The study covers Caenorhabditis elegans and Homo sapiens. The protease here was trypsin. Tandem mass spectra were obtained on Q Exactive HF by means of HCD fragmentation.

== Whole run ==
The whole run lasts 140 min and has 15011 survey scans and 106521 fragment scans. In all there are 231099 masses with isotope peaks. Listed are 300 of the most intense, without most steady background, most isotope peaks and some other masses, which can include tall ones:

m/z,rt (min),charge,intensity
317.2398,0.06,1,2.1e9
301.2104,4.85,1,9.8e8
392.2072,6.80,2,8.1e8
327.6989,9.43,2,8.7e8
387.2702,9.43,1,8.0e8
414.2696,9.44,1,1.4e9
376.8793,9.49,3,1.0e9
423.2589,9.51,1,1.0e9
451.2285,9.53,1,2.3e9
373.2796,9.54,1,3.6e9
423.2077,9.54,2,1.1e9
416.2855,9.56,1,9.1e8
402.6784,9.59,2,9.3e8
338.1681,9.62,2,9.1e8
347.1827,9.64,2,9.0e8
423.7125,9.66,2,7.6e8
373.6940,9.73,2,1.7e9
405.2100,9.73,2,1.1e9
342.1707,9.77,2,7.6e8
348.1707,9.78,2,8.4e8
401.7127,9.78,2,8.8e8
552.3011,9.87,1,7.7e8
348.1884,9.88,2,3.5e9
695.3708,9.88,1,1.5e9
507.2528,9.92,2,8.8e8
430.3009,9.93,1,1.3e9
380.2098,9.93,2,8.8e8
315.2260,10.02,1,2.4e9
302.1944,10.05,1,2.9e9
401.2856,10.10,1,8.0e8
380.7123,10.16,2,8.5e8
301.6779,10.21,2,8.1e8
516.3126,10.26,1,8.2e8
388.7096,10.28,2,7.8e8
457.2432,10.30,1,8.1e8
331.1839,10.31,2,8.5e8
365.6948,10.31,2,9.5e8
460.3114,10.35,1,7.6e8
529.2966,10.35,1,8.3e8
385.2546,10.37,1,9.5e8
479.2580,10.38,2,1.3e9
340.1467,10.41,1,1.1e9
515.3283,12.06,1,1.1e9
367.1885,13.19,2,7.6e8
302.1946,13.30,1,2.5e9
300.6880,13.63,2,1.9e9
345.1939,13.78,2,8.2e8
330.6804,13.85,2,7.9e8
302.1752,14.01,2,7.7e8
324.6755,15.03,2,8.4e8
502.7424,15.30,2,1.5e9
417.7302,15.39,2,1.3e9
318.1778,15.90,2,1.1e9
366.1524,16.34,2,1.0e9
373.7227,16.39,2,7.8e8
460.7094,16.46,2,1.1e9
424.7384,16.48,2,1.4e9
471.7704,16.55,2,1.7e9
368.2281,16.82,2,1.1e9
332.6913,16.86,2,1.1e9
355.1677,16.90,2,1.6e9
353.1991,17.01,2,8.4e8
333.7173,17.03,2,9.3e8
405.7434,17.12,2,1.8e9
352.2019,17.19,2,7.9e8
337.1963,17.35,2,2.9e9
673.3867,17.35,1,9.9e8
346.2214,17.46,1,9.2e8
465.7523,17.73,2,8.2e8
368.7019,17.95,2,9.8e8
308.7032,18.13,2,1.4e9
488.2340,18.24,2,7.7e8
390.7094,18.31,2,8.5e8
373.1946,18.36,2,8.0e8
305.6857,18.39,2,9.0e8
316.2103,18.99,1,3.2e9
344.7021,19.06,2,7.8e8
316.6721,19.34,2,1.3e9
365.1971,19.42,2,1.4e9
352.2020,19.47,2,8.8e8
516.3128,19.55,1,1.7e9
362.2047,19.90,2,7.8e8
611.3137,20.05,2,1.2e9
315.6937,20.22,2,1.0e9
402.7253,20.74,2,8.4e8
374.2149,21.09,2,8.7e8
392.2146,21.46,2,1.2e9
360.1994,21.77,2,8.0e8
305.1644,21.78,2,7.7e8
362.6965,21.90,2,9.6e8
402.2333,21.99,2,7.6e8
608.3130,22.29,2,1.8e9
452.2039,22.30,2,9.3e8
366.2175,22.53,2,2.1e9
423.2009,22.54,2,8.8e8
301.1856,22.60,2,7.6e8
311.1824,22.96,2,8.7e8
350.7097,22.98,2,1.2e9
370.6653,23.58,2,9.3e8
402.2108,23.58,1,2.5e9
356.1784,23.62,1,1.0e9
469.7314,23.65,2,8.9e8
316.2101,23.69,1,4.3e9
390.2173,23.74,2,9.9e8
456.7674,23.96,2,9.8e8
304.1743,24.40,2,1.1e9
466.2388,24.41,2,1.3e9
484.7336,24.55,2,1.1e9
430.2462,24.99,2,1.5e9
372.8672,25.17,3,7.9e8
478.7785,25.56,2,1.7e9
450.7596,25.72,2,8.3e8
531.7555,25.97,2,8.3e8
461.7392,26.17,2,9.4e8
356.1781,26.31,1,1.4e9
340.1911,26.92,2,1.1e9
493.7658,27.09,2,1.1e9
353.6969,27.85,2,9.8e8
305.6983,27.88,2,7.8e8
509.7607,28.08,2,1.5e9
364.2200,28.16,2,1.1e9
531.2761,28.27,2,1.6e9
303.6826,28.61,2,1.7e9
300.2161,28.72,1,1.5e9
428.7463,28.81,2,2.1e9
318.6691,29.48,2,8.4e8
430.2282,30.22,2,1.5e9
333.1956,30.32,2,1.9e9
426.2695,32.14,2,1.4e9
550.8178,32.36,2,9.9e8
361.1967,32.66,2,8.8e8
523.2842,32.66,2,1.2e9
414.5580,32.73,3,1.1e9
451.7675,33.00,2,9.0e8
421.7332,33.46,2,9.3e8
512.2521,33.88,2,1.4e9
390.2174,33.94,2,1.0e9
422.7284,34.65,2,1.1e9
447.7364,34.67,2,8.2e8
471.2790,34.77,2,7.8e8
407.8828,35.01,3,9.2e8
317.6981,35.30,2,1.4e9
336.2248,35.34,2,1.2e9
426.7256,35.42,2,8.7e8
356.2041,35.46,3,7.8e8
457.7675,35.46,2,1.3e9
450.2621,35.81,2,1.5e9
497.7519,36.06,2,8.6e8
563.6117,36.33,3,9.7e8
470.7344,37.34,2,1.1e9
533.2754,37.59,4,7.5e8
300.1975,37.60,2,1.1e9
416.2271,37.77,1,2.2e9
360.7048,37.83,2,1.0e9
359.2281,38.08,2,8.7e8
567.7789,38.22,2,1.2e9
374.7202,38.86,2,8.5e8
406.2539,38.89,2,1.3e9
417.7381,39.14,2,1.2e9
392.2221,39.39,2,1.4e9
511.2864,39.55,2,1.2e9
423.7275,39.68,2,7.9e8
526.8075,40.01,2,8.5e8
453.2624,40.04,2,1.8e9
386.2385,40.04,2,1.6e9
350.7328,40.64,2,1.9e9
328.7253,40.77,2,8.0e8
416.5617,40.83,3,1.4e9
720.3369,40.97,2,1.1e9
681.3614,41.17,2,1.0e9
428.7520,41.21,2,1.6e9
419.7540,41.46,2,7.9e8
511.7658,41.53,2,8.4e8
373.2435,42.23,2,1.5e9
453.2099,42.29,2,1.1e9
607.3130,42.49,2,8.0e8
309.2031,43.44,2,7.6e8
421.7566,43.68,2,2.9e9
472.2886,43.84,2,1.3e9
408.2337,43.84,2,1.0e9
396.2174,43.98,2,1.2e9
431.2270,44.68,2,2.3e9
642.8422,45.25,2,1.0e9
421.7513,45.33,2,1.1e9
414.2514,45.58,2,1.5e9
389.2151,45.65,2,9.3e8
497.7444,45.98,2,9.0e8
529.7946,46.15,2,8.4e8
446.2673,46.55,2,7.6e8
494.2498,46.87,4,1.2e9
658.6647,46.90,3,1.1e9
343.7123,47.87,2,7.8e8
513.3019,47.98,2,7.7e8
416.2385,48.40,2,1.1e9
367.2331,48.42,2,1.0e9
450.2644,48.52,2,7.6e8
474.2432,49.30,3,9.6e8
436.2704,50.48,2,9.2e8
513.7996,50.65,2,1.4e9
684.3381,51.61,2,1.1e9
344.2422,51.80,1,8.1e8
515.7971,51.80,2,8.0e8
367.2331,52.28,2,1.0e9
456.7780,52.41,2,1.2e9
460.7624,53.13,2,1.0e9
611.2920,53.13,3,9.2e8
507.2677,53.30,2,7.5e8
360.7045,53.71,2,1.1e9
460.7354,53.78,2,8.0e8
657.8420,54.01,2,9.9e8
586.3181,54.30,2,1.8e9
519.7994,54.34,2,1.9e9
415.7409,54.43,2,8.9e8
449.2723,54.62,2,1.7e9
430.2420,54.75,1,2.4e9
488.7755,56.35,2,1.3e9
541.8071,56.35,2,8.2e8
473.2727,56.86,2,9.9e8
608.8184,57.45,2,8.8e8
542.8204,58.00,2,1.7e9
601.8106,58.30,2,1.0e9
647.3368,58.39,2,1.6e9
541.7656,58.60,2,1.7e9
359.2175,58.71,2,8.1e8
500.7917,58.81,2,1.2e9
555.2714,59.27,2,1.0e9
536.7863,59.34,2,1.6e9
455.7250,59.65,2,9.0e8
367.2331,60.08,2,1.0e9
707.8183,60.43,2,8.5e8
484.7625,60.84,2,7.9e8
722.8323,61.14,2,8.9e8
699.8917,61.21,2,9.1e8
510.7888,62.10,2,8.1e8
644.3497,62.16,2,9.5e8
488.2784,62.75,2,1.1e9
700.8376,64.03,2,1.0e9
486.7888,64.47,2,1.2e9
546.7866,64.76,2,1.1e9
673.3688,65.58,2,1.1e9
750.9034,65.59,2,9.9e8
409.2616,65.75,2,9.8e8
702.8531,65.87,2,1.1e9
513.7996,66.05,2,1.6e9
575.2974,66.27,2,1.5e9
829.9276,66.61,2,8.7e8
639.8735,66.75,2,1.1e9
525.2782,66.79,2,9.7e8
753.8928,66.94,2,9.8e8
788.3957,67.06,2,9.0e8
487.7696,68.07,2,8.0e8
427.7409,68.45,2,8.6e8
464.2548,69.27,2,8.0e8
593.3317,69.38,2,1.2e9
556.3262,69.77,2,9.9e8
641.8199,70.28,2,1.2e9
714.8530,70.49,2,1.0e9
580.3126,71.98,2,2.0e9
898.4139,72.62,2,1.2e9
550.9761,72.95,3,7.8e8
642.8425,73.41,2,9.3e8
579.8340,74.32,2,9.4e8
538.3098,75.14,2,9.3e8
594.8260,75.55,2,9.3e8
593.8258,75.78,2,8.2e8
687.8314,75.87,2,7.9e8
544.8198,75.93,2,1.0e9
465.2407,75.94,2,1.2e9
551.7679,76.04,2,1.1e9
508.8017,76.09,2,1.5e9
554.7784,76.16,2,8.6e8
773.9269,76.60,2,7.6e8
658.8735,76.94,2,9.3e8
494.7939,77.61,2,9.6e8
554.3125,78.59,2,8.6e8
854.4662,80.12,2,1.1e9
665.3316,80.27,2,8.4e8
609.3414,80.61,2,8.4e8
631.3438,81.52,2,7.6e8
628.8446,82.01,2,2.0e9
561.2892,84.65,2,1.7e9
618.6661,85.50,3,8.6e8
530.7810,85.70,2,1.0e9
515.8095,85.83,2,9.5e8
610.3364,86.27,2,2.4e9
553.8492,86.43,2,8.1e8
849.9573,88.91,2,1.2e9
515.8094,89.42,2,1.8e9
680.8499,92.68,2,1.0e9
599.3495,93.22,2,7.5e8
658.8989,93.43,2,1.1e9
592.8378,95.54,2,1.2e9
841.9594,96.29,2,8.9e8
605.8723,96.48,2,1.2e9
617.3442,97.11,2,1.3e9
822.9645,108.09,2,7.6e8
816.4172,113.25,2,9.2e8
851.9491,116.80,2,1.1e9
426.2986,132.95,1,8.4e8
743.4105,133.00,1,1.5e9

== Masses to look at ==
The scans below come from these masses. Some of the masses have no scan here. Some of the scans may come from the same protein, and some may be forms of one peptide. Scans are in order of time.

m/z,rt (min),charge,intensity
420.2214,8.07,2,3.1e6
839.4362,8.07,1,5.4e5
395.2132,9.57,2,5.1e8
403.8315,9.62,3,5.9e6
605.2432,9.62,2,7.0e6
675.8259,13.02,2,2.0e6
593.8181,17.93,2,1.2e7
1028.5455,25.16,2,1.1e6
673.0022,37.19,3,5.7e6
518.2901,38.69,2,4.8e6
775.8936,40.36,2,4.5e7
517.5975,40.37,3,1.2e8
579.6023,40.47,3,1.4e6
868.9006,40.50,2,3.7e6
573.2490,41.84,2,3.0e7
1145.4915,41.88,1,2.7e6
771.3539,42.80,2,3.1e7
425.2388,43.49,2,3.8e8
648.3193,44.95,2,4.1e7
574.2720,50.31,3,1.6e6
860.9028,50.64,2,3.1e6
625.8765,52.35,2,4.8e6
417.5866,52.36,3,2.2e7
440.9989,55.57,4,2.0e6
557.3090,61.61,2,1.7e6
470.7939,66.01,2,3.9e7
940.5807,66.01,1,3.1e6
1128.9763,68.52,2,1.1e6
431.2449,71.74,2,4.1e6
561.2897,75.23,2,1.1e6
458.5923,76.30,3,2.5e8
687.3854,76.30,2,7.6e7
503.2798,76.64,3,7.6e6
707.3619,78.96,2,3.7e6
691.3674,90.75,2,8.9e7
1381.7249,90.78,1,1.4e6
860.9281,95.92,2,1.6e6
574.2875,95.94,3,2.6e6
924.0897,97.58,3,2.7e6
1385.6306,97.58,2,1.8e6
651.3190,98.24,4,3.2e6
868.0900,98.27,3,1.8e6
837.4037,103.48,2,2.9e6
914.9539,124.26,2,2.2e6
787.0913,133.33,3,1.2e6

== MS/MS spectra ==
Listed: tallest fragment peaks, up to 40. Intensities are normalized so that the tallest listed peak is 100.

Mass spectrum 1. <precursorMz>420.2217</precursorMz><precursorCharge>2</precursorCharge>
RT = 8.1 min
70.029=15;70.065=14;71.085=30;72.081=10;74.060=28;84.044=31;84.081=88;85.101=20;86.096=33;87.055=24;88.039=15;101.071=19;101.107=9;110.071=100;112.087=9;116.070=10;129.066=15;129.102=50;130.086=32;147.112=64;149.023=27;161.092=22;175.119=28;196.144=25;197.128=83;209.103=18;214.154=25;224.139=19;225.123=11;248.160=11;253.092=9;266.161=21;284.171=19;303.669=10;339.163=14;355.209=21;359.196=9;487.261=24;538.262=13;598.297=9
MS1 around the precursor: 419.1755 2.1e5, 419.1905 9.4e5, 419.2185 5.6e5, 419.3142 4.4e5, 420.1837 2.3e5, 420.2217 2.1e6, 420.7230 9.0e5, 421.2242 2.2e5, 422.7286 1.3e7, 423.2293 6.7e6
Labelled peaks: y1 (147.112); y2 (284.171); y3 (355.209); y5 (598.297); y1-H2O (129.102); y1-NH3 (130.086); y2-H2O (266.161); b2-H2O (224.139); b2-NH3 (225.123); b3-NH3 (339.163); b5-H2O (538.262); a1 (101.071); a2 (214.154); immonium E-H2O (84.044); immonium K-NH3 (84.081); immonium L/I (86.096); immonium N (87.055); immonium K (101.107); immonium H (110.071)
Putative peptide: QLNEAHK
Confidence in the match: 0.98
Protein: Importin-7 (IPO7, O95373, Homo sapiens)

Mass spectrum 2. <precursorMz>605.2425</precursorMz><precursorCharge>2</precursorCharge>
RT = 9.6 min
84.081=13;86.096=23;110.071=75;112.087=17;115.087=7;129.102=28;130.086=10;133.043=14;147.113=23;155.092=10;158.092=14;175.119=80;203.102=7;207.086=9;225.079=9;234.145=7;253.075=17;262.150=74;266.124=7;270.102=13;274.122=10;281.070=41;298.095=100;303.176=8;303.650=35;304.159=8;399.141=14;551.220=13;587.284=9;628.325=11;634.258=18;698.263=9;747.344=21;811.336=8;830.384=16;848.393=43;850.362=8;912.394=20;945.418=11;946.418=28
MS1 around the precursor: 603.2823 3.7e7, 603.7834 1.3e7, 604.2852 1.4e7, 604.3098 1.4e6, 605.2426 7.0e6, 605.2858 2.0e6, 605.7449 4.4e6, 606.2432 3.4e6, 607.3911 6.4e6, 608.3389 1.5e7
Labelled peaks: y1 (175.119); y4 (551.220); y5 (698.263); y6 (811.336); y7 (912.394); b2 (298.095); b3 (399.141); y1-NH3 (158.092); y5-CH4SO (634.258); y6-CH4SO (747.344); y7-CH4SO (848.393); a1 (133.043); a2 (270.102); immonium L/I (86.096); immonium H (110.071); immonium R-NH3 (112.087)
Putative peptide: C(cam)HTIM(ox)N(deam)C(cam)TR
Confidence in the match: 0.95
Protein: Succinate dehydrogenase [ubiquinone] iron-sulfur subunit, mitochondrial (SDHB, P21912, Homo sapiens)

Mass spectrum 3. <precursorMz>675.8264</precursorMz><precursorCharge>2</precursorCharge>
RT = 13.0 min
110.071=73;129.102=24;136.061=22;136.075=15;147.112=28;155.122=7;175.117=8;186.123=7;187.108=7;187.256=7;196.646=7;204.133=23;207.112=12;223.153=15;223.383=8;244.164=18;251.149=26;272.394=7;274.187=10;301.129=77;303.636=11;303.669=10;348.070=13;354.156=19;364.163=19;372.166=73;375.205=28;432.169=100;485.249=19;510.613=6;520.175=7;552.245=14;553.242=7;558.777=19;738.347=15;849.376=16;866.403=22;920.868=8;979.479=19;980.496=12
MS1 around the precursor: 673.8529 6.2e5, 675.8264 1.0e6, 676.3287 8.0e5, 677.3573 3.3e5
Labelled peaks: y1 (147.112); y2 (204.133); y3 (364.163); y5 (552.245); y6 (738.347); y7 (866.403); y8 (979.479); y9(2+) (558.777); b3 (372.166); b4 (485.249); y1-H2O (129.102); y2-H2O (186.123); y2-NH3 (187.108); y7-NH3 (849.376); b3-H2O (354.156); a2 (207.112); int HL-CO (223.153); int HL (251.149); int YH (301.129); immonium H (110.071); immonium Y (136.075)
Putative peptide: AYHLQK(cm)STC(cam)GK
Confidence in the match: 0.75
Protein: Large ribosomal subunit protein eL37 (RPL37, P61927, Homo sapiens), if the peptide is right

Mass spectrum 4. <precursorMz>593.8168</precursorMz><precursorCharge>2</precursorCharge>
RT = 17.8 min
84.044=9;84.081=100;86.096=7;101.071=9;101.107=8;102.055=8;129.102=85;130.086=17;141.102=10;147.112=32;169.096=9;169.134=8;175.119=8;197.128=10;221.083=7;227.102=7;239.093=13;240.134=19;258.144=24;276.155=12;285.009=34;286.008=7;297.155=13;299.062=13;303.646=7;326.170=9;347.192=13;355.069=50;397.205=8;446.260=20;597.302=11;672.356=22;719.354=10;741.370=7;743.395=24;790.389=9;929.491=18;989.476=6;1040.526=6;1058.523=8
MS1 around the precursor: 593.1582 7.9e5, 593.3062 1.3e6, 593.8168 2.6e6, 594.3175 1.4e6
Labelled peaks: y1 (147.112); y2 (276.155); y8 (929.491); b2 (258.144); b9 (1040.526); y1-H2O (129.102); y1-NH3 (130.086); b2-H2O (240.134); a1 (101.107); immonium E-H2O (84.044); immonium K-NH3 (84.081); immonium L/I (86.096); immonium Q (101.071); immonium E (102.055)
Putative peptide: KEVESQLPEK
Confidence in the match: 0.80
Protein: SWI/SNF-related matrix-associated actin-dependent regulator of chromatin subfamily A member 2 (SMARCA2, P51531, Homo sapiens), if the peptide is right

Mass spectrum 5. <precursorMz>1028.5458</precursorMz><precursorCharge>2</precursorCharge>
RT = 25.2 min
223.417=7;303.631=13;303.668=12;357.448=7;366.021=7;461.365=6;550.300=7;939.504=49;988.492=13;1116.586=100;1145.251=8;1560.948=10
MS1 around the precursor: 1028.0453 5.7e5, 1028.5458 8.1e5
Labelled peaks: none
Putative peptide: no confident match

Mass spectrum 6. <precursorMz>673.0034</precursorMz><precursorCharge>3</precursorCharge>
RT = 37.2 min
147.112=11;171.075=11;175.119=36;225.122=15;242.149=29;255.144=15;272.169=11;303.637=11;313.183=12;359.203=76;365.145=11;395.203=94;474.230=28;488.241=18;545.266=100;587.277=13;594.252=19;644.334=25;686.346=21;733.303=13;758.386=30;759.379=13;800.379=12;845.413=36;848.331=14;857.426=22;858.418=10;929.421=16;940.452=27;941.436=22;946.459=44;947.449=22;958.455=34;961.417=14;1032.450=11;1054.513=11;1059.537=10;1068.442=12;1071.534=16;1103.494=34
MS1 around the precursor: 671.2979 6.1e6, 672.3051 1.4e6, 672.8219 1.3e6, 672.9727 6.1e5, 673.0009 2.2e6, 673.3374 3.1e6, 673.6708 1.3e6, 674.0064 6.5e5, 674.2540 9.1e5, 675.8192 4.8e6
Labelled peaks: y1 (175.119); y2 (272.169); y3 (359.203); y4 (474.230); y5 (545.266); y6 (644.334); y7 (758.386); y8 (845.413); y9 (946.459); y10 (1059.537); b6 (587.277); b7 (686.346); b8 (800.379); b10 (958.455); b11 (1071.534); y2-NH3 (255.144); y9-NH3 (929.421); b10-H2O (940.452); b10-NH3 (941.436); b11-NH3 (1054.513)
Putative peptide: KGTENGVNGTLTSNVADSPR
Confidence in the match: 0.99
Protein: Translocating chain-associated membrane protein 1 (TRAM1, Q15629, Homo sapiens)

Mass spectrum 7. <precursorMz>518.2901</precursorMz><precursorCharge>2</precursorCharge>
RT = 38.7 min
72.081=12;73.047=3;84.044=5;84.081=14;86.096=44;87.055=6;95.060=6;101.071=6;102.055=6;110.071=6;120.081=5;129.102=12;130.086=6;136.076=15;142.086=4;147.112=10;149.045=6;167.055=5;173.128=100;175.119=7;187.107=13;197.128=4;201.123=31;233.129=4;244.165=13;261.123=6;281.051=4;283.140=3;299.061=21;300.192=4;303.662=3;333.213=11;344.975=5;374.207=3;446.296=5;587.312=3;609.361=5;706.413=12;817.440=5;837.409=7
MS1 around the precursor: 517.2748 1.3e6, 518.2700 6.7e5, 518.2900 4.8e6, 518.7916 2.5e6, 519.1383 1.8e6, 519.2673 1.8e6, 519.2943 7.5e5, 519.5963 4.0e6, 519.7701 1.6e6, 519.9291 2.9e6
Labelled peaks: y1 (147.112); y2 (333.213); y3 (446.296); y4 (609.361); y5 (706.413); b2 (201.123); y1-H2O (129.102); y1-NH3 (130.086); y6-H2O (817.440); a2 (173.128); int PY-CO (233.129); int PY (261.123); int LK(cm) (300.192); int PYL (374.207); immonium E-H2O (84.044); immonium K-NH3 (84.081); immonium L/I (86.096); immonium E (102.055); immonium Y (136.076)
Putative peptide: SIEPYLK(cm)K
Confidence in the match: 0.75
Protein: Succinate dehydrogenase [ubiquinone] iron-sulfur subunit, mitochondrial (SDHB, P21912, Homo sapiens), if the peptide is right

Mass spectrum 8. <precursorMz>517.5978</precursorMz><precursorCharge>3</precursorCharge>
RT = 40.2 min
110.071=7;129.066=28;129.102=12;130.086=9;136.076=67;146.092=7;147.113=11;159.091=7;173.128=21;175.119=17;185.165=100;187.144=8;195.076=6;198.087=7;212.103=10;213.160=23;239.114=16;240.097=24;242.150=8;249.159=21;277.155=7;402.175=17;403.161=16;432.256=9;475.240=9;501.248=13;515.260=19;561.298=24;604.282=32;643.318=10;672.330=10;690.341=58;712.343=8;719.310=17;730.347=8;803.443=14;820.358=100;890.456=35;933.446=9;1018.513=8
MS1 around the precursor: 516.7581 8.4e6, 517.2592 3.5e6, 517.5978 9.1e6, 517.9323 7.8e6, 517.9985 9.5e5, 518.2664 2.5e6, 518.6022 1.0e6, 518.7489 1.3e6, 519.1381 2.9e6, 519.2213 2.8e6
Labelled peaks: y1 (147.113); y3 (432.256); y4 (561.298); y5 (690.341); y7 (890.456); y8 (1018.513); y1-H2O (129.102); y1-NH3 (130.086); y5-H2O (672.330); y8-NH3(2+) (501.248); b2-H2O (239.114); b2-NH3 (240.097); b3-H2O (402.175); b3-NH3 (403.161); b4-H2O (515.260); b5-H2O (643.318); b6-H2O (730.347); int LQ (242.150); int YL-CO (249.159); int YL (277.155); immonium Y (136.076)
Putative peptide: QQYLQSIEEREK
Confidence in the match: 0.99
Protein: Succinate dehydrogenase [ubiquinone] iron-sulfur subunit, mitochondrial (SDHB, P21912, Homo sapiens)
Probable co-eluting peptide: VITDENWR (2+), giving y1 (175.119); b2 (213.160); y3 (475.240); y4 (604.282); y5 (719.310); y6 (820.358); y7 (933.446)

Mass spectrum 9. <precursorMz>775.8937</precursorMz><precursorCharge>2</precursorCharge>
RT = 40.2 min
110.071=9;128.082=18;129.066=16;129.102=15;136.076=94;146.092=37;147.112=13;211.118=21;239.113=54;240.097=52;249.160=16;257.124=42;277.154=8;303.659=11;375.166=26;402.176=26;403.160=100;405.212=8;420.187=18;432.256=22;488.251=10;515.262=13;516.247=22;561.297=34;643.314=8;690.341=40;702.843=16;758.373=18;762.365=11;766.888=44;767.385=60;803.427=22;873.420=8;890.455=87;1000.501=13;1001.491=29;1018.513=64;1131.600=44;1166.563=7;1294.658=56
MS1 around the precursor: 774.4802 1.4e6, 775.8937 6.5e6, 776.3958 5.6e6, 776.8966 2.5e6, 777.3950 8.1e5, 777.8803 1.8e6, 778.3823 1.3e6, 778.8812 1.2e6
The same neutral mass as scan 8, in a different charge state and at about the same time. Recurring here: scan 8's y1, y3, y4, y5, y7 and y8.
Labelled peaks: y1 (147.112); y3 (432.256); y4 (561.297); y5 (690.341); y6 (803.427); y7 (890.455); y8 (1018.513); y9 (1131.600); y10 (1294.658); b2 (257.124); b3 (420.187); b11(2+) (702.843); y1-H2O (129.102); y7-NH3 (873.420); y8-H2O (1000.501); y8-NH3 (1001.491); b2-H2O (239.113); b2-NH3 (240.097); b3-H2O (402.176); b3-NH3 (403.160); b4-H2O (515.262); b4-NH3 (516.247); b5-H2O (643.314); prec-H2O(2+) (766.888); prec-NH3(2+) (767.385); int YL-CO (249.160); int YL (277.154); int QYL (405.212); immonium Y (136.076)
Putative peptide: QQYLQSIEEREK
Confidence in the match: 0.99
Protein: Succinate dehydrogenase [ubiquinone] iron-sulfur subunit, mitochondrial (SDHB, P21912, Homo sapiens)

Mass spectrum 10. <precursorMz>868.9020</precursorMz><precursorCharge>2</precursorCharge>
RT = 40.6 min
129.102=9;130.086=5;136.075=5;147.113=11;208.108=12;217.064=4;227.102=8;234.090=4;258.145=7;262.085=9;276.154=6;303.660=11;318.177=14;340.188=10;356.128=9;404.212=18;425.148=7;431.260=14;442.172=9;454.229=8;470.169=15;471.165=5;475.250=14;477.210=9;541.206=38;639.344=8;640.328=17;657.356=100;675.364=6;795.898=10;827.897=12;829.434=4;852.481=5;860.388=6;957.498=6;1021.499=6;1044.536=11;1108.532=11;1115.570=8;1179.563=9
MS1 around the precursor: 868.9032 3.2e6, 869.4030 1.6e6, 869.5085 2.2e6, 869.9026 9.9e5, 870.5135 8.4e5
Labelled peaks: y1 (147.113); y2 (276.154); y4 (404.212); y5 (475.250); y7 (675.364); y11 (1021.499); y12 (1108.532); y13 (1179.563); y1-H2O (129.102); y1-NH3 (130.086); y2-H2O (258.145); y7-H2O (657.356); y9-CH4SO (829.434); y11-CH4SO (957.498); y13-CH4SO (1115.570); b2-H2O (208.108); b3-NH3 (356.128); b4-NH3 (470.169); b5-NH3 (541.206); prec-NH3(2+) (860.388); int M(ox)N-CO (234.090); int M(ox)N (262.085)
Putative peptide: QPM(ox)NAASGAAM(ox)SLAGAEK
Confidence in the match: 0.90
Protein: Amino acid transporter heavy chain SLC3A2 (SLC3A2, P08195, Homo sapiens)

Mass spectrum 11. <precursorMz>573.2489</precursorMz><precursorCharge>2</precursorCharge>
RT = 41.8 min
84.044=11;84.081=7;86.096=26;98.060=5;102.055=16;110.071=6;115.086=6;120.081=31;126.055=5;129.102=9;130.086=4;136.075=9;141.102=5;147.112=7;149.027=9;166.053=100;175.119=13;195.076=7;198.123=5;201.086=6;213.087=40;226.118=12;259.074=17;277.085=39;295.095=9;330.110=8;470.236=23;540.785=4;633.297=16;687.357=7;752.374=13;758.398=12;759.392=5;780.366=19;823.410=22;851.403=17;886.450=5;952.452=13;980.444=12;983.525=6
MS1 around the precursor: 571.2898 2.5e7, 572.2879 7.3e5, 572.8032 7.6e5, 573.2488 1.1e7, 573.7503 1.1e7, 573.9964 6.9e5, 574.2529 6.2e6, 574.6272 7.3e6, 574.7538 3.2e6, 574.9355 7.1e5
Labelled peaks: y1 (166.053); y2 (295.095); b4 (470.236); b5 (633.297); b6 (780.366); b7 (851.403); b8 (980.444); y2-H2O (277.085); a6 (752.374); a7 (823.410); a8 (952.452); int AE (201.086); immonium E-H2O (84.044); immonium E (102.055); immonium F (120.081); immonium Y (136.075)
Putative peptide: RPTDYFAEM(ox)
Confidence in the match: 0.99
Protein: Probable rRNA-processing protein EBP2 (EBNA1BP2, Q99848, Homo sapiens)

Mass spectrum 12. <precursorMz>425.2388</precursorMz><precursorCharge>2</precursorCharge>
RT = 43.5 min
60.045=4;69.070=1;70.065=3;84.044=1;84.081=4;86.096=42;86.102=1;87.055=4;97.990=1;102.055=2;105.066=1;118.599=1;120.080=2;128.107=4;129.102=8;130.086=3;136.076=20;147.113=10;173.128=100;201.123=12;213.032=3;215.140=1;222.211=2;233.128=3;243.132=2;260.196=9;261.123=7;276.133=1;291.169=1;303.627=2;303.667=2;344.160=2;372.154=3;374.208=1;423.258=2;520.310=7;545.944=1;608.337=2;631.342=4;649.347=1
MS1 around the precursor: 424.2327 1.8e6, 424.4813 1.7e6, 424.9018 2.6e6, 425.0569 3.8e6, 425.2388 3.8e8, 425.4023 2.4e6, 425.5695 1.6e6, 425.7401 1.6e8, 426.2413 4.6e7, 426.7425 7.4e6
Labelled peaks: y1 (147.113); y2 (260.196); y3 (423.258); y4 (520.310); y5 (649.347); b2 (201.123); y1-H2O (129.102); y1-NH3 (130.086); y5-H2O (631.342); a1 (60.045); a2 (173.128); int IE-CO (215.140); int PY-CO (233.128); int IE (243.132); int PY (261.123); int PYL (374.208); immonium P (70.065); immonium E-H2O (84.044); immonium K-NH3 (84.081); immonium L/I (86.096); immonium E (102.055); immonium Y (136.076)
Putative peptide: SIEPYLK
Confidence in the match: 0.95
Protein: Succinate dehydrogenase [ubiquinone] iron-sulfur subunit, mitochondrial (SDHB, P21912, Homo sapiens)

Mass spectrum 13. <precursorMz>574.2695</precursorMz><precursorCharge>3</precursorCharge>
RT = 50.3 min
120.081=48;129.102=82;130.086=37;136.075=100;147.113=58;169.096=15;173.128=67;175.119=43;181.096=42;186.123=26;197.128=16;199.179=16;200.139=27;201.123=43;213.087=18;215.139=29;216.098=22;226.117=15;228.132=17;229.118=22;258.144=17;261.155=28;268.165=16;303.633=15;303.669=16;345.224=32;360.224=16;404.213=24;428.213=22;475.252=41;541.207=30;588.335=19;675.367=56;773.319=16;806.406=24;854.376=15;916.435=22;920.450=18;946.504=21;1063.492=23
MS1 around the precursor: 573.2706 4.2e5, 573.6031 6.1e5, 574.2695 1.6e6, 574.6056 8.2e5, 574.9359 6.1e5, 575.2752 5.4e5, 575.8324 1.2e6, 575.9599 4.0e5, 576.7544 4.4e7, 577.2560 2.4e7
Against scan 10, this peptide measures about 16.00 Da lighter. The peaks in common include that scan's y1, y4, y5 and y7.
Labelled peaks: y1 (147.113); y4 (404.213); y5 (475.252); y6 (588.335); y7 (675.367); y8 (806.406); b2 (226.117); b8 (773.319); y1-H2O (129.102); y1-NH3 (130.086); y2-H2O (258.144); b5-NH3 (541.207); int ASG (216.098)
Putative peptide: QPM(ox)NAASGAAMSLAGAEK
Confidence in the match: 0.90
Protein: Amino acid transporter heavy chain SLC3A2 (SLC3A2, P08195, Homo sapiens)

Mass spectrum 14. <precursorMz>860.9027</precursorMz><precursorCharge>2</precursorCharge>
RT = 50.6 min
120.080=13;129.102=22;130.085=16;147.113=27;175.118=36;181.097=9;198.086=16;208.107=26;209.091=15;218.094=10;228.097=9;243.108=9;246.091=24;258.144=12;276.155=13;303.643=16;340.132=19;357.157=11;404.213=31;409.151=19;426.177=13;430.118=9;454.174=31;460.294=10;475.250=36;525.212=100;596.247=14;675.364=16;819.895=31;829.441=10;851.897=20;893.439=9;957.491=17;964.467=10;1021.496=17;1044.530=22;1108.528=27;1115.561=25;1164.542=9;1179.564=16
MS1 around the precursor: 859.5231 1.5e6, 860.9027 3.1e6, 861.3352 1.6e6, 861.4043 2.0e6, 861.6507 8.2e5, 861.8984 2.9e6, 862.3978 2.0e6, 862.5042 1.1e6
The same neutral mass as scan 13, at another charge and at about the same time. A modification may sit on another residue here, which would move the fragments between the two sites. Shared peaks include scan 13's y1, y4, y5 and y7.
Labelled peaks: y1 (147.113); y2 (276.155); y4 (404.213); y5 (475.250); y7 (675.364); y9 (893.439); y10 (964.467); y11 (1021.496); y12 (1108.528); y13 (1179.564); b3 (357.157); y1-H2O (129.102); y1-NH3 (130.085); y2-H2O (258.144); y9-CH4SO (829.441); y12-CH4SO (1044.530); y13-CH4SO (1115.561); b2-H2O (208.107); b2-NH3 (209.091); b3-NH3 (340.132); b4-NH3 (454.174); b5-NH3 (525.212); b6-NH3 (596.247); prec-H2O(2+) (851.897); int MN-CO (218.094); int MN (246.091)
Putative peptide: QPMNAASGAAM(ox)SLAGAEK
Confidence in the match: 0.99
Protein: Amino acid transporter heavy chain SLC3A2 (SLC3A2, P08195, Homo sapiens)

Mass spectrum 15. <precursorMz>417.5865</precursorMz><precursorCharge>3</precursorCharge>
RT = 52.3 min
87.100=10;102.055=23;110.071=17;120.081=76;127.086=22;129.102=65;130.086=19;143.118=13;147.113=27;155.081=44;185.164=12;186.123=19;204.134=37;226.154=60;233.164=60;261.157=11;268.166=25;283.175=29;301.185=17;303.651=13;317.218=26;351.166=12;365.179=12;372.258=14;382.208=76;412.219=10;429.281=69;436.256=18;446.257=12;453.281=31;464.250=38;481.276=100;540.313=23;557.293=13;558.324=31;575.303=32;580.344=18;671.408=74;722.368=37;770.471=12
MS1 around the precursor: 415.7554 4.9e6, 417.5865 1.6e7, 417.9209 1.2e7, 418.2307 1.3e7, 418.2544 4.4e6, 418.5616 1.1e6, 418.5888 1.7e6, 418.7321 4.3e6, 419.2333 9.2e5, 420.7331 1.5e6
Labelled peaks: y1 (147.113); y3 (372.258); y4 (429.281); y5 (558.324); y6 (671.408); y7 (770.471); b2 (155.081); b3 (268.166); b4 (382.208); b5 (481.276); b6 (580.344); y1-H2O (129.102); y1-NH3 (130.086); y5-H2O (540.313); b4-NH3 (365.179); b5-NH3 (464.250); a2 (127.086); a5 (453.281); int PK (226.154); int GPK (283.175); int EGPK (412.219); immonium E (102.055)
Putative peptide: PGLNVVLEGPKK
Confidence in the match: 0.99
Protein: Probable rRNA-processing protein EBP2 (EBNA1BP2, Q99848, Homo sapiens)

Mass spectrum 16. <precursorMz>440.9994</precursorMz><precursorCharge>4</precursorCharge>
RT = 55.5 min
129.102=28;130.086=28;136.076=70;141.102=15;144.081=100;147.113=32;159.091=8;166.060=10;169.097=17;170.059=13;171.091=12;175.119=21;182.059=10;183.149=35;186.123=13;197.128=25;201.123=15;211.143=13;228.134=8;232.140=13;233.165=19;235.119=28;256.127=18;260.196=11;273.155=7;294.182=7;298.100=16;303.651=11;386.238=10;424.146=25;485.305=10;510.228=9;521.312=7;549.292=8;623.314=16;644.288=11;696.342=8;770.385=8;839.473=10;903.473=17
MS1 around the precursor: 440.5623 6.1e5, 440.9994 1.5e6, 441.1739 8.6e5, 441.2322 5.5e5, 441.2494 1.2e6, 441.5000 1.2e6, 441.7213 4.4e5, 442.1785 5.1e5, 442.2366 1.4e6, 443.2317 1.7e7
Labelled peaks: y1 (147.113); y2 (260.196); y7 (903.473); b4 (485.305); y1-H2O (129.102); y1-NH3 (130.086); y7-CH4SO (839.473); b2-H2O (169.097); int SK(cam)I (386.238); int PHM(ox)YV (644.288); immonium Y (136.076)
Putative peptide: VSK(cam)IYPLPHM(ox)YVIK
Confidence in the match: 0.30
Runners-up: (cam)-VSKIYPLPHM(ox)YVIK - 0.10
The site of the modification is ambiguous.
Protein: Succinate dehydrogenase [ubiquinone] iron-sulfur subunit, mitochondrial (SDHB, P21912, Homo sapiens), if the peptide is right

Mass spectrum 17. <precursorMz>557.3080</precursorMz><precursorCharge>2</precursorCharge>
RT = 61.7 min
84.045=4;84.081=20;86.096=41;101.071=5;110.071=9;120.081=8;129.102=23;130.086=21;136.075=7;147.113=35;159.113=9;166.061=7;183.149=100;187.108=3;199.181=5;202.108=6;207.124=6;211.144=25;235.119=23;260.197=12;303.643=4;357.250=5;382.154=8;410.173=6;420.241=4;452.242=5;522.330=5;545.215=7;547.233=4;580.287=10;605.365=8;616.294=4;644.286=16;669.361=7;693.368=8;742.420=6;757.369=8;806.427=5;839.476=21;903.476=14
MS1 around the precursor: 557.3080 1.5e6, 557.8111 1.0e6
Labelled peaks: y1 (147.113); y2 (260.197); y4 (522.330); y5 (669.361); y6 (806.427); y7 (903.476); y7(2+) (452.242); b2 (211.144); y1-H2O (129.102); y1-NH3 (130.086); y5-CH4SO (605.365); y6-CH4SO (742.420); y7-CH4SO (839.476); y7-CH4SO(2+) (420.241); a2 (183.149); int PH-CO (207.124); int PH (235.119); int PHM(ox) (382.154); int M(ox)YV (410.173); int PHM(ox)Y (545.215); int HM(ox)YV (547.233); int PHM(ox)YV (644.286); int PHM(ox)YVI (757.369); immonium K-NH3 (84.081); immonium L/I (86.096); immonium H (110.071); immonium Y (136.075)
Putative peptide: PLPHM(ox)YVIK
Confidence in the match: 0.99
Protein: Succinate dehydrogenase [ubiquinone] iron-sulfur subunit, mitochondrial (SDHB, P21912, Homo sapiens)

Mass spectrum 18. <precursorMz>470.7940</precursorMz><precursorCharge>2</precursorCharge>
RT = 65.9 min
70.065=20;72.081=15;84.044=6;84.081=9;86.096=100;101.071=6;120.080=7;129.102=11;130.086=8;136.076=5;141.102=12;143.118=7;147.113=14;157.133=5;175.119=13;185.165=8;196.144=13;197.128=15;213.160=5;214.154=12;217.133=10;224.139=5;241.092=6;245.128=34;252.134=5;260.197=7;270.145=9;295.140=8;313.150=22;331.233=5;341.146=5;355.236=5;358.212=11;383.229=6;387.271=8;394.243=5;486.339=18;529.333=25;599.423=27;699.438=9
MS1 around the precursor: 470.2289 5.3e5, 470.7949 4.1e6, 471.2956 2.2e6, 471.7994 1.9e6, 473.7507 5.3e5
Labelled peaks: y1 (147.113); y2 (260.197); y3 (331.233); y5 (529.333); y7 (699.438); y1-H2O (129.102); y1-NH3 (130.086); b2-H2O (224.139); b4-H2O (394.243); a1 (101.071); a2 (214.154); int PTA-H2O (252.134); int PTA (270.145); int LPTA (383.229); immonium P (70.065); immonium Q-NH3 (84.044); immonium K-NH3 (84.081); immonium L/I (86.096)
Putative peptide: QLGLPTALK
Confidence in the match: 0.99
Protein: mRNA turnover protein 4 homolog (MRTO4, Q9UKD2, Homo sapiens)

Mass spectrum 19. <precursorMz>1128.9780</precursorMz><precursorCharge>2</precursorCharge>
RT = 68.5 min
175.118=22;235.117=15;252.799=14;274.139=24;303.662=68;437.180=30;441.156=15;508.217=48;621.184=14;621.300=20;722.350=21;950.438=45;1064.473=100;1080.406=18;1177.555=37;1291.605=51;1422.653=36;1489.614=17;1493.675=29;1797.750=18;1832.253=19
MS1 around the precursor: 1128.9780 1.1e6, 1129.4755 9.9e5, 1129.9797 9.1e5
Labelled peaks: none
Putative peptide: no peptide assigned

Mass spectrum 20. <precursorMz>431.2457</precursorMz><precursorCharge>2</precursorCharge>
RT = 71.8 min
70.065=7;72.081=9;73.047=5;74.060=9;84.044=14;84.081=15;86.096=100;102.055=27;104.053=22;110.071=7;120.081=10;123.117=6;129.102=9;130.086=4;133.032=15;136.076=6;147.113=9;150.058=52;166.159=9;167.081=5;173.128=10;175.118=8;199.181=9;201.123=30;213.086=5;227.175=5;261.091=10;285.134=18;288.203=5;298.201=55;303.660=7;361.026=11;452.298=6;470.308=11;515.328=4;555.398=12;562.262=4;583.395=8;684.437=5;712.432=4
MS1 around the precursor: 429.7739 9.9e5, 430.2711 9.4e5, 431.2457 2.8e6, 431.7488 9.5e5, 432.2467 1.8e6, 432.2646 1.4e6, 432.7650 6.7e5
Labelled peaks: y1 (175.118); y2 (288.203); b2 (201.123); a1 (74.060); a2 (173.128); immonium V (72.081); immonium E-H2O (84.044); immonium L/I (86.096); immonium E (102.055); immonium M (104.053)
Putative peptide: TVMELLR
Confidence in the match: 0.75
Protein: MO25-like protein 2 (mop-25.2, O18211, Caenorhabditis elegans), if the peptide is right

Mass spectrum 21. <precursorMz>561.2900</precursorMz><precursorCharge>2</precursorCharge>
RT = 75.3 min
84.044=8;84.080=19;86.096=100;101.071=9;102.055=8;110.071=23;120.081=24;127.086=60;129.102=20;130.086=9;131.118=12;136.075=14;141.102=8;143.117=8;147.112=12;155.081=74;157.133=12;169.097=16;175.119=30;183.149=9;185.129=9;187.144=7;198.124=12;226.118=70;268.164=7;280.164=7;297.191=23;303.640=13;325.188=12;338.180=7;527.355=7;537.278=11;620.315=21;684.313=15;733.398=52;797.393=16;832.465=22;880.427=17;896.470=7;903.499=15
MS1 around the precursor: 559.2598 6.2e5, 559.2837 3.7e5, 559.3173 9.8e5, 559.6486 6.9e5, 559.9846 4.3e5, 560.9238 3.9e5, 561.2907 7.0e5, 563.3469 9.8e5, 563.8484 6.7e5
Labelled peaks: y1 (175.119); y2 (338.180); y4 (537.278); y5 (684.313); y6 (797.393); y7 (896.470); b2 (155.081); b3 (226.118); b4 (325.188); y5-CH4SO (620.315); y6-CH4SO (733.398); y7-CH4SO (832.465); y8-CH4SO (903.499); a2 (127.086); a3 (198.124); a4 (297.191); int PA-CO (141.102); int PA (169.097); int PAV (268.164); immonium Q-NH3 (84.044); immonium L/I (86.096); immonium Q (101.071); immonium Y (136.075)
Putative peptide: GPAVLM(ox)QAYR
Confidence in the match: 0.99
Protein: Succinate dehydrogenase [ubiquinone] iron-sulfur subunit, mitochondrial (SDHB, P21912, Homo sapiens) (or a close relative)

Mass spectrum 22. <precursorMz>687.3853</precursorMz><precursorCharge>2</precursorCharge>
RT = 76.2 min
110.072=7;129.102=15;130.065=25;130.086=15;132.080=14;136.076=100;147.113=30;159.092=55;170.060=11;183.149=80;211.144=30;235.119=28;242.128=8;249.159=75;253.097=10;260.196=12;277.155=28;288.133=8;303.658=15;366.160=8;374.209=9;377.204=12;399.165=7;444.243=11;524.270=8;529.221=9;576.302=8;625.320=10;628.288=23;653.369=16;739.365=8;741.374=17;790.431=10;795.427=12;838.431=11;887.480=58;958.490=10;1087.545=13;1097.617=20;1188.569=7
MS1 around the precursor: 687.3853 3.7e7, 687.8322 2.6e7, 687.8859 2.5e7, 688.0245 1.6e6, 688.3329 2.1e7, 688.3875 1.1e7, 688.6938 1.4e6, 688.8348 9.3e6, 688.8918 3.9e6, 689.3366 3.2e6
Labelled peaks: y1 (147.113); y2 (260.196); y5 (653.369); y6 (790.431); y7 (887.480); y7(2+) (444.243); y9 (1097.617); b2 (277.155); b3 (374.209); y1-H2O (129.102); y1-NH3 (130.086); a2 (249.159); int PL-CO (183.149); int PL (211.144); int PH (235.119); int PHM (366.160); int PHMY (529.221); int PHMYV (628.288); int PHMYVI (741.374); immonium H (110.072); immonium Y (136.076)
Putative peptide: IYPLPHMYVIK
Confidence in the match: 0.99
Protein: Succinate dehydrogenase [ubiquinone] iron-sulfur subunit, mitochondrial (SDHB, P21912, Homo sapiens)
Probable co-eluting peptide: WTEYGLTFTEK (2+), giving b2 (288.133); y3 (377.204); y4 (524.270); y5 (625.320); y7 (795.427); y8 (958.490)

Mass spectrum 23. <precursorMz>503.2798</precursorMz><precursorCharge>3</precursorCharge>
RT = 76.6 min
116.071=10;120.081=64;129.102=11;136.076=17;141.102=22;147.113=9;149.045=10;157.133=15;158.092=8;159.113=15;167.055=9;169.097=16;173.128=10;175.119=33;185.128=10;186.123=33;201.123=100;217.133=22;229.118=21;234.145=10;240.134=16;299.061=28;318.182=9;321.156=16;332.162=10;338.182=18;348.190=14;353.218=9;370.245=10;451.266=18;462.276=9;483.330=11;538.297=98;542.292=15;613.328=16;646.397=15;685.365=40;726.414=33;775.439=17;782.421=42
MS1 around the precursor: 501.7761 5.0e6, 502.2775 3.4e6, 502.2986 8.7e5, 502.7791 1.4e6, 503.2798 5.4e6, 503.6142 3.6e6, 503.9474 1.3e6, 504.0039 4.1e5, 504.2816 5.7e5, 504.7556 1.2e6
Labelled peaks: y1 (175.119); y2 (338.182); y3 (451.266); y4 (538.297); y5 (685.365); y6 (782.421); b2 (185.128); b3 (370.245); b4 (483.330); b6 (726.414); y1-NH3 (158.092); y2-NH3 (321.156); b3-NH3 (353.218); a2 (157.133); int SL-CO (173.128); int SL (201.123); int PFS (332.162); int FSL (348.190); int K(cam)LQD (542.292); immonium F (120.081); immonium Y (136.076)
Putative peptide: LAK(cam)LQDPFSLYR
Confidence in the match: 0.70
Protein: Succinate dehydrogenase [ubiquinone] iron-sulfur subunit, mitochondrial (SDHB, P21912, Homo sapiens), if the peptide is right

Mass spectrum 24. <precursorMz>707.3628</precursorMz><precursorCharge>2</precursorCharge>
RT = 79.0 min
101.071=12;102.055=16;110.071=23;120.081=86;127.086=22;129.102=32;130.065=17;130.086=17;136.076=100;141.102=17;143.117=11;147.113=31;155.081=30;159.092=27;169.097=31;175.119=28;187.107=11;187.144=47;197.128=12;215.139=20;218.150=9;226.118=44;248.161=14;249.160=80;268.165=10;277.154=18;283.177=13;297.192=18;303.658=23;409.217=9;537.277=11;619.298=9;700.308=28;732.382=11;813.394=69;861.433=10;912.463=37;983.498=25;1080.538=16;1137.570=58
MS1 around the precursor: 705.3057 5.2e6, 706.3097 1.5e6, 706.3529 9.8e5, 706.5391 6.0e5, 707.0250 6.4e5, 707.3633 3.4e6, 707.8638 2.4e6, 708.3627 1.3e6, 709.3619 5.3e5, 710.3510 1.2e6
Labelled peaks: y1 (175.119); y3 (409.217); y4 (537.277); y5 (700.308); y6 (813.394); y7 (912.463); y8 (983.498); y9 (1080.538); y10 (1137.570); b2 (277.154); a2 (249.160); int GP-CO (127.086); int PA-CO (141.102); int GP (155.081); int PA (169.097); int GPA (226.118); int LGP (268.165); immonium Q (101.071); immonium Y (136.076)
Putative peptide: YLGPAVLM(diox)QAYR
Confidence in the match: 0.90
Protein: Succinate dehydrogenase [ubiquinone] iron-sulfur subunit, mitochondrial (SDHB, P21912, Homo sapiens) (or a close relative)

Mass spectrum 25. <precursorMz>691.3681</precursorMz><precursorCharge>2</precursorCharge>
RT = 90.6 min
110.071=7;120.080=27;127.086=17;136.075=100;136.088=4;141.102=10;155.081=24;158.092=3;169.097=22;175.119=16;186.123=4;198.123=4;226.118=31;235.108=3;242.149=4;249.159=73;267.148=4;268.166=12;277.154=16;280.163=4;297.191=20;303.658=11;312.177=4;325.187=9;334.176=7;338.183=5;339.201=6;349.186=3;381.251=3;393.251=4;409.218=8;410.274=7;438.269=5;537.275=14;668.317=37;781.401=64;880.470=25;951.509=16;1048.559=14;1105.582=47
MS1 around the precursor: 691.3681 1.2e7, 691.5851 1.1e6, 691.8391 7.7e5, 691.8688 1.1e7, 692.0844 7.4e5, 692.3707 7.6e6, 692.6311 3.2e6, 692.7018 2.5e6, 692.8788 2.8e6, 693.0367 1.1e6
Relative to scan 24, this peptide measures about 31.99 Da lighter. The peaks in common include scan 24's b2, y1, y3 and y4. Shifted by that mass: scan 24's y5 to 668.317, y6 to 781.401, y7 to 880.470, y8 to 951.509, y9 to 1048.559.
Labelled peaks: y1 (175.119); y2 (338.183); y3 (409.218); y4 (537.275); y5 (668.317); y6 (781.401); y7 (880.470); y8 (951.509); y9 (1048.559); y10 (1105.582); b2 (277.154); b3 (334.176); y1-NH3 (158.092); a2 (249.159); int GP-CO (127.086); int PA-CO (141.102); int GP (155.081); int PA (169.097); int GPA (226.118); int AY (235.108); int LGP (268.166); int GPAV (325.187); int LGPA (339.201); int PAVL (381.251); immonium Y (136.075)
Putative peptide: YLGPAVLMQAYR
Confidence in the match: 0.99
Protein: Succinate dehydrogenase [ubiquinone] iron-sulfur subunit, mitochondrial (SDHB, P21912, Homo sapiens) (or a close relative)

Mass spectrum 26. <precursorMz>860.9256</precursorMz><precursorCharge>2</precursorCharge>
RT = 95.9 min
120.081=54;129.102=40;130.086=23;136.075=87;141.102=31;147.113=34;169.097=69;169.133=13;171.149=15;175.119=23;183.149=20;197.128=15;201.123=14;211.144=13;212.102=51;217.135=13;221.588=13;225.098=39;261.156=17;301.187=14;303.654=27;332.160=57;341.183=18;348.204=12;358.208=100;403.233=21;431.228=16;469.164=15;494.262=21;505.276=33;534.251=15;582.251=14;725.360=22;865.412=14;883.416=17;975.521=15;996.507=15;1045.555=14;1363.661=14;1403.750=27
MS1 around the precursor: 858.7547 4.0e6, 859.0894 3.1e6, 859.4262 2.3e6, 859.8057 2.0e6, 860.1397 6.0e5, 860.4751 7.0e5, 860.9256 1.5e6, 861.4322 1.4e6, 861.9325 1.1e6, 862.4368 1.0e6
Labelled peaks: y1 (147.113); y2 (261.156); y3 (358.208); y4 (505.276); y6 (725.360); b2 (225.098); b4 (469.164); b5 (582.251); b8 (883.416); b9 (996.507); b12 (1363.661); y1-H2O (129.102); y1-NH3 (130.086); y3-NH3 (341.183); int SL (201.123); int PN (212.102); immonium F (120.081); immonium Y (136.075)
Putative peptide: HSDELTSLLGYFPNK
Confidence in the match: 0.99
Protein: DNA repair protein RAD50 (RAD50, Q92878, Homo sapiens)

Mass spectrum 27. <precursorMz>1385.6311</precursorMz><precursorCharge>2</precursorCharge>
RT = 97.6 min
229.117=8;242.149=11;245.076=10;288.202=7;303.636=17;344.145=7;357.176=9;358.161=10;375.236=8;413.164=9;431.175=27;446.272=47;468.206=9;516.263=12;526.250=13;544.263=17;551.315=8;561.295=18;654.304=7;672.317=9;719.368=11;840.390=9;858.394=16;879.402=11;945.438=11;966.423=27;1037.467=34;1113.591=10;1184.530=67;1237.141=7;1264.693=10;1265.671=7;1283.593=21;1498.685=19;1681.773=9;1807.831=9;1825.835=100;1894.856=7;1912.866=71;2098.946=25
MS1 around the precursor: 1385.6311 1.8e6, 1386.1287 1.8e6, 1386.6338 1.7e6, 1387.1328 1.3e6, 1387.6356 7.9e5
Labelled peaks: y2 (288.202); y3 (375.236); y4 (446.272); y5 (561.295); y7 (719.368); y8 (879.402); y9 (966.423); y10 (1037.467); y11 (1184.530); y12 (1283.593); y14 (1498.685); y17 (1825.835); y18 (1912.866); y19 (2098.946); b4 (431.175); b5 (544.263); b6 (672.317); b7 (858.394); b8 (945.438); y17-H2O (1807.831); y18-H2O (1894.856); b4-H2O (413.164); b5-H2O (526.250); b6-H2O (654.304); b7-H2O (840.390); a5 (516.263); int VE (229.117); int LQ (242.149); int ED (245.076); int VED (344.145); int DLQ (357.176); int EDL (358.161)
Putative peptide: SVEDLQWSPTENTVFASC(cam)SADASIR
Confidence in the match: 0.99
Protein: Glutamate-rich WD repeat-containing protein 1 (GRWD1, Q9BQ67, Homo sapiens)

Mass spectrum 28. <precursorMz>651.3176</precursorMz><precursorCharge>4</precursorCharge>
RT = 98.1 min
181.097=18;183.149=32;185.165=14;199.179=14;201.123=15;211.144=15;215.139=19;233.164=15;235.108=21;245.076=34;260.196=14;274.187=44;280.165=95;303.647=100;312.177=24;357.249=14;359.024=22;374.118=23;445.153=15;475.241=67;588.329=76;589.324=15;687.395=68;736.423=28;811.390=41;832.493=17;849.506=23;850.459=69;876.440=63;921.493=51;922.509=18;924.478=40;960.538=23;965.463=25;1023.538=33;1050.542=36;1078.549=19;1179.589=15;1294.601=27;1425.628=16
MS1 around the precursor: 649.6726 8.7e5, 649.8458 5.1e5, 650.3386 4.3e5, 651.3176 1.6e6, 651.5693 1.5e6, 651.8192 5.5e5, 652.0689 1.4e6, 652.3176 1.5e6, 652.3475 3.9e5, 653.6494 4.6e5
Labelled peaks: y2 (312.177); y3 (475.241); y4 (588.329); y5 (687.395); y6 (850.459); y7 (921.493); y8 (1050.542); y9 (1179.589); y10 (1294.601); y11 (1425.628); b9 (965.463); b10 (1078.549); b11(2+) (589.324); int DEE (374.118); int EGEE (445.153)
Putative peptide: GPPLREGEELVMDEEAYVLYHR
Confidence in the match: 0.99
Protein: Glutamate-rich WD repeat-containing protein 1 (GRWD1, Q9BQ67, Homo sapiens)

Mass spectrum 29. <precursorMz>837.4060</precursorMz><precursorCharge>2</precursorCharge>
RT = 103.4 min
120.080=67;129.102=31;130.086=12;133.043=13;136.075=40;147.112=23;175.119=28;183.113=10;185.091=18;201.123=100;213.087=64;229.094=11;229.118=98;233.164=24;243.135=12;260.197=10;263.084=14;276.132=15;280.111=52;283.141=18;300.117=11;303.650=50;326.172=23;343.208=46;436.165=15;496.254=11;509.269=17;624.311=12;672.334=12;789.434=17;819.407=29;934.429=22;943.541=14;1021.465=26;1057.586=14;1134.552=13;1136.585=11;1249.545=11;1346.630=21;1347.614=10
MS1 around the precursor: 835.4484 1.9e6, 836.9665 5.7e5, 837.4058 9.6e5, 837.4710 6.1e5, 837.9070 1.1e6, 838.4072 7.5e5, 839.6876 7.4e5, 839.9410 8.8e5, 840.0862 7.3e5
Labelled peaks: y1 (147.112); y4 (509.269); y5 (672.334); y6 (819.407); y7 (934.429); y8 (1021.465); y9 (1134.552); y11 (1346.630); b2 (229.118); y1-H2O (129.102); y1-NH3 (130.086); b12-NH3 (1347.614); a2 (201.123); int PD-CO (185.091); int PD (213.087); int PDL (326.172); immonium F (120.080); immonium Y (136.075)
Putative peptide: DLVPDLSN(deam)FYAQYK
Confidence in the match: 0.99
Protein: Succinate dehydrogenase [ubiquinone] iron-sulfur subunit, mitochondrial (SDHB, P21912, Homo sapiens)

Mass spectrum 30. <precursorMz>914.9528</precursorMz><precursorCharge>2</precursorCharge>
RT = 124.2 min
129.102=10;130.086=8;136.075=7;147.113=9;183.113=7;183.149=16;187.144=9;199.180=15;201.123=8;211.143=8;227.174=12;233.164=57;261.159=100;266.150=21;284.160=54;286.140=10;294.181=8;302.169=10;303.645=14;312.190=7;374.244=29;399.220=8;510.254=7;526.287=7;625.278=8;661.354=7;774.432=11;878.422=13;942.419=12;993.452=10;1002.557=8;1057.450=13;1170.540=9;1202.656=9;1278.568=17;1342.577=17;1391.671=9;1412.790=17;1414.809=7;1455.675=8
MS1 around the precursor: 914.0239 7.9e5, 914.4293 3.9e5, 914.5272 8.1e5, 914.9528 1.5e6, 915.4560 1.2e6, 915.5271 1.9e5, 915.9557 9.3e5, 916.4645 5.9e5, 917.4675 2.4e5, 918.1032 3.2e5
Labelled peaks: y1 (147.113); y4 (510.254); y5 (625.278); y8 (942.419); y9 (1057.450); y10 (1170.540); y12 (1342.577); y13 (1455.675); b2 (261.159); b3 (374.244); y1-H2O (129.102); y1-NH3 (130.086); y8-CH4SO (878.422); y9-CH4SO (993.452); y13-CH4SO (1391.671); a2 (233.164); int LI-CO (199.180); int LI (227.174); int LGD (286.140)
Putative peptide: FLILGDIDGLM(ox)DEFSK
Confidence in the match: 0.98
Protein: Nuclear pore complex protein Nup107 (NUP107, P57740, Homo sapiens)

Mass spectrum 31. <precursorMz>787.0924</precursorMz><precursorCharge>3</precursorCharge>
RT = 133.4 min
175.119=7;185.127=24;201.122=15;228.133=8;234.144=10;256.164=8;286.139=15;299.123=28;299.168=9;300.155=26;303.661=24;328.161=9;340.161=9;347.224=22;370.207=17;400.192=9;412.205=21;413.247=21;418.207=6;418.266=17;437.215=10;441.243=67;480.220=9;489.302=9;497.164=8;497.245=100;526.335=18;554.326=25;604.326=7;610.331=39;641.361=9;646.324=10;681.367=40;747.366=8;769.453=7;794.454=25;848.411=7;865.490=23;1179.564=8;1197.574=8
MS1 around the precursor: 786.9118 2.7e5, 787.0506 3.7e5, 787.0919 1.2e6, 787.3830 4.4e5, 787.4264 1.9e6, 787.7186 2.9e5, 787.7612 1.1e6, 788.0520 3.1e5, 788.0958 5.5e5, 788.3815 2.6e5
Labelled peaks: y1 (175.119); y4 (400.192); y5 (497.245); y6 (610.331); y7 (681.367); y8 (794.454); y9 (865.490); b2 (185.127); b3 (300.155); b12 (1197.574); y5-NH3 (480.220); b12-H2O (1179.564); int ALA (256.164); int DLG (286.139)
Putative peptide: ALDLGTFTGYSALALALALPAD(-h2o)GR
Confidence in the match: 0.35
Protein: Catechol O-methyltransferase domain-containing protein 1 (COMTD1, Q86VU5, Homo sapiens), if the peptide is right

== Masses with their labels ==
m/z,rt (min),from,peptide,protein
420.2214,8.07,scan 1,QLNEAHK,IPO7
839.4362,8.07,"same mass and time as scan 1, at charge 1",QLNEAHK,IPO7
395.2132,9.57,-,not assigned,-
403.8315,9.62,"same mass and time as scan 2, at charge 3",C(cam)HTIM(ox)N(deam)C(cam)TR,SDHB
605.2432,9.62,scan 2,C(cam)HTIM(ox)N(deam)C(cam)TR,SDHB
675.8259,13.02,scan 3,AYHLQK(cm)STC(cam)GK (uncertain),"RPL37, if the peptide is right"
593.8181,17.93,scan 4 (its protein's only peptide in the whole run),KEVESQLPEK (uncertain),"SMARCA2, if the peptide is right (rests on one peptide)"
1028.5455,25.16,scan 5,not assigned,-
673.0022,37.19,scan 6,KGTENGVNGTLTSNVADSPR,TRAM1
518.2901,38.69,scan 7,SIEPYLK(cm)K (uncertain),"SDHB, if the peptide is right"
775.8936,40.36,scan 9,QQYLQSIEEREK,SDHB
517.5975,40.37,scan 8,QQYLQSIEEREK,SDHB
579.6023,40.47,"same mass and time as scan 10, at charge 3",QPM(ox)NAASGAAM(ox)SLAGAEK,SLC3A2
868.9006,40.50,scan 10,QPM(ox)NAASGAAM(ox)SLAGAEK,SLC3A2
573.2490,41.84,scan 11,RPTDYFAEM(ox),EBNA1BP2
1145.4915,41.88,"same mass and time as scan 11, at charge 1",RPTDYFAEM(ox),EBNA1BP2
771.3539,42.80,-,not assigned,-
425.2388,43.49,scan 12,SIEPYLK,SDHB
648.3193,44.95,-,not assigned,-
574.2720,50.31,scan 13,QPM(ox)NAASGAAMSLAGAEK,SLC3A2
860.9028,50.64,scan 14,QPMNAASGAAM(ox)SLAGAEK,SLC3A2
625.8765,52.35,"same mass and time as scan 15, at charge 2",PGLNVVLEGPKK,EBNA1BP2
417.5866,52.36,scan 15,PGLNVVLEGPKK,EBNA1BP2
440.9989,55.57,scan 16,VSK(cam)IYPLPHM(ox)YVIK (only a guess),"SDHB, if the peptide is right"
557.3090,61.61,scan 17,PLPHM(ox)YVIK,SDHB
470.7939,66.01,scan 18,QLGLPTALK,MRTO4
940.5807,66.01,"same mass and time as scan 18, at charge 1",QLGLPTALK,MRTO4
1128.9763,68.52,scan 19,not assigned,-
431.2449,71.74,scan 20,TVMELLR (uncertain),"mop-25.2, if the peptide is right"
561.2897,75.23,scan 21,GPAVLM(ox)QAYR,SDHB (or a close relative)
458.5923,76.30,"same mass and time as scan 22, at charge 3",IYPLPHMYVIK,SDHB
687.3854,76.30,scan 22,IYPLPHMYVIK,SDHB
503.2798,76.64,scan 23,LAK(cam)LQDPFSLYR (uncertain),"SDHB, if the peptide is right"
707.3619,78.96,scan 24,YLGPAVLM(diox)QAYR,SDHB (or a close relative)
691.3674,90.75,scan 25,YLGPAVLMQAYR,SDHB (or a close relative)
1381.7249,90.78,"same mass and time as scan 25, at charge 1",YLGPAVLMQAYR,SDHB (or a close relative)
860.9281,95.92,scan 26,HSDELTSLLGYFPNK,RAD50
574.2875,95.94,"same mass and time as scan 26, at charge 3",HSDELTSLLGYFPNK,RAD50
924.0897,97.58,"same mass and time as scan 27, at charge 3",SVEDLQWSPTENTVFASC(cam)SADASIR,GRWD1
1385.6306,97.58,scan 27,SVEDLQWSPTENTVFASC(cam)SADASIR,GRWD1
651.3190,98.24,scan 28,GPPLREGEELVMDEEAYVLYHR,GRWD1
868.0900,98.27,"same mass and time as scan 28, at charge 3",GPPLREGEELVMDEEAYVLYHR,GRWD1
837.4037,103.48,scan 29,DLVPDLSN(deam)FYAQYK,SDHB
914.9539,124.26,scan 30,FLILGDIDGLM(ox)DEFSK,NUP107
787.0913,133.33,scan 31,ALDLGTFTGYSALALALALPAD(-h2o)GR (only a guess),"COMTD1, if the peptide is right"

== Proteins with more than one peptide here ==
- Scans 2, 8, 9, 12, 17, 21, 22, 24, 25 and 29: 8 peptides of Succinate dehydrogenase [ubiquinone] iron-sulfur subunit, mitochondrial (SDHB, P21912, Homo sapiens). These scans cover residues 127-158, 168-179, 206-217 and 243-251 of its 280 residues. 2 of the peptides could also come from a close relative. Scans 7, 16 and 23 may belong here too.
- Scans 11 and 15: 2 peptides of Probable rRNA-processing protein EBP2 (EBNA1BP2, Q99848, Homo sapiens). These scans cover residues 34-45 and 132-140 of its 306 residues.
- Scans 27 and 28: 2 peptides of Glutamate-rich WD repeat-containing protein 1 (GRWD1, Q9BQ67, Homo sapiens). These scans cover residues 38-59 and 263-287 of its 446 residues.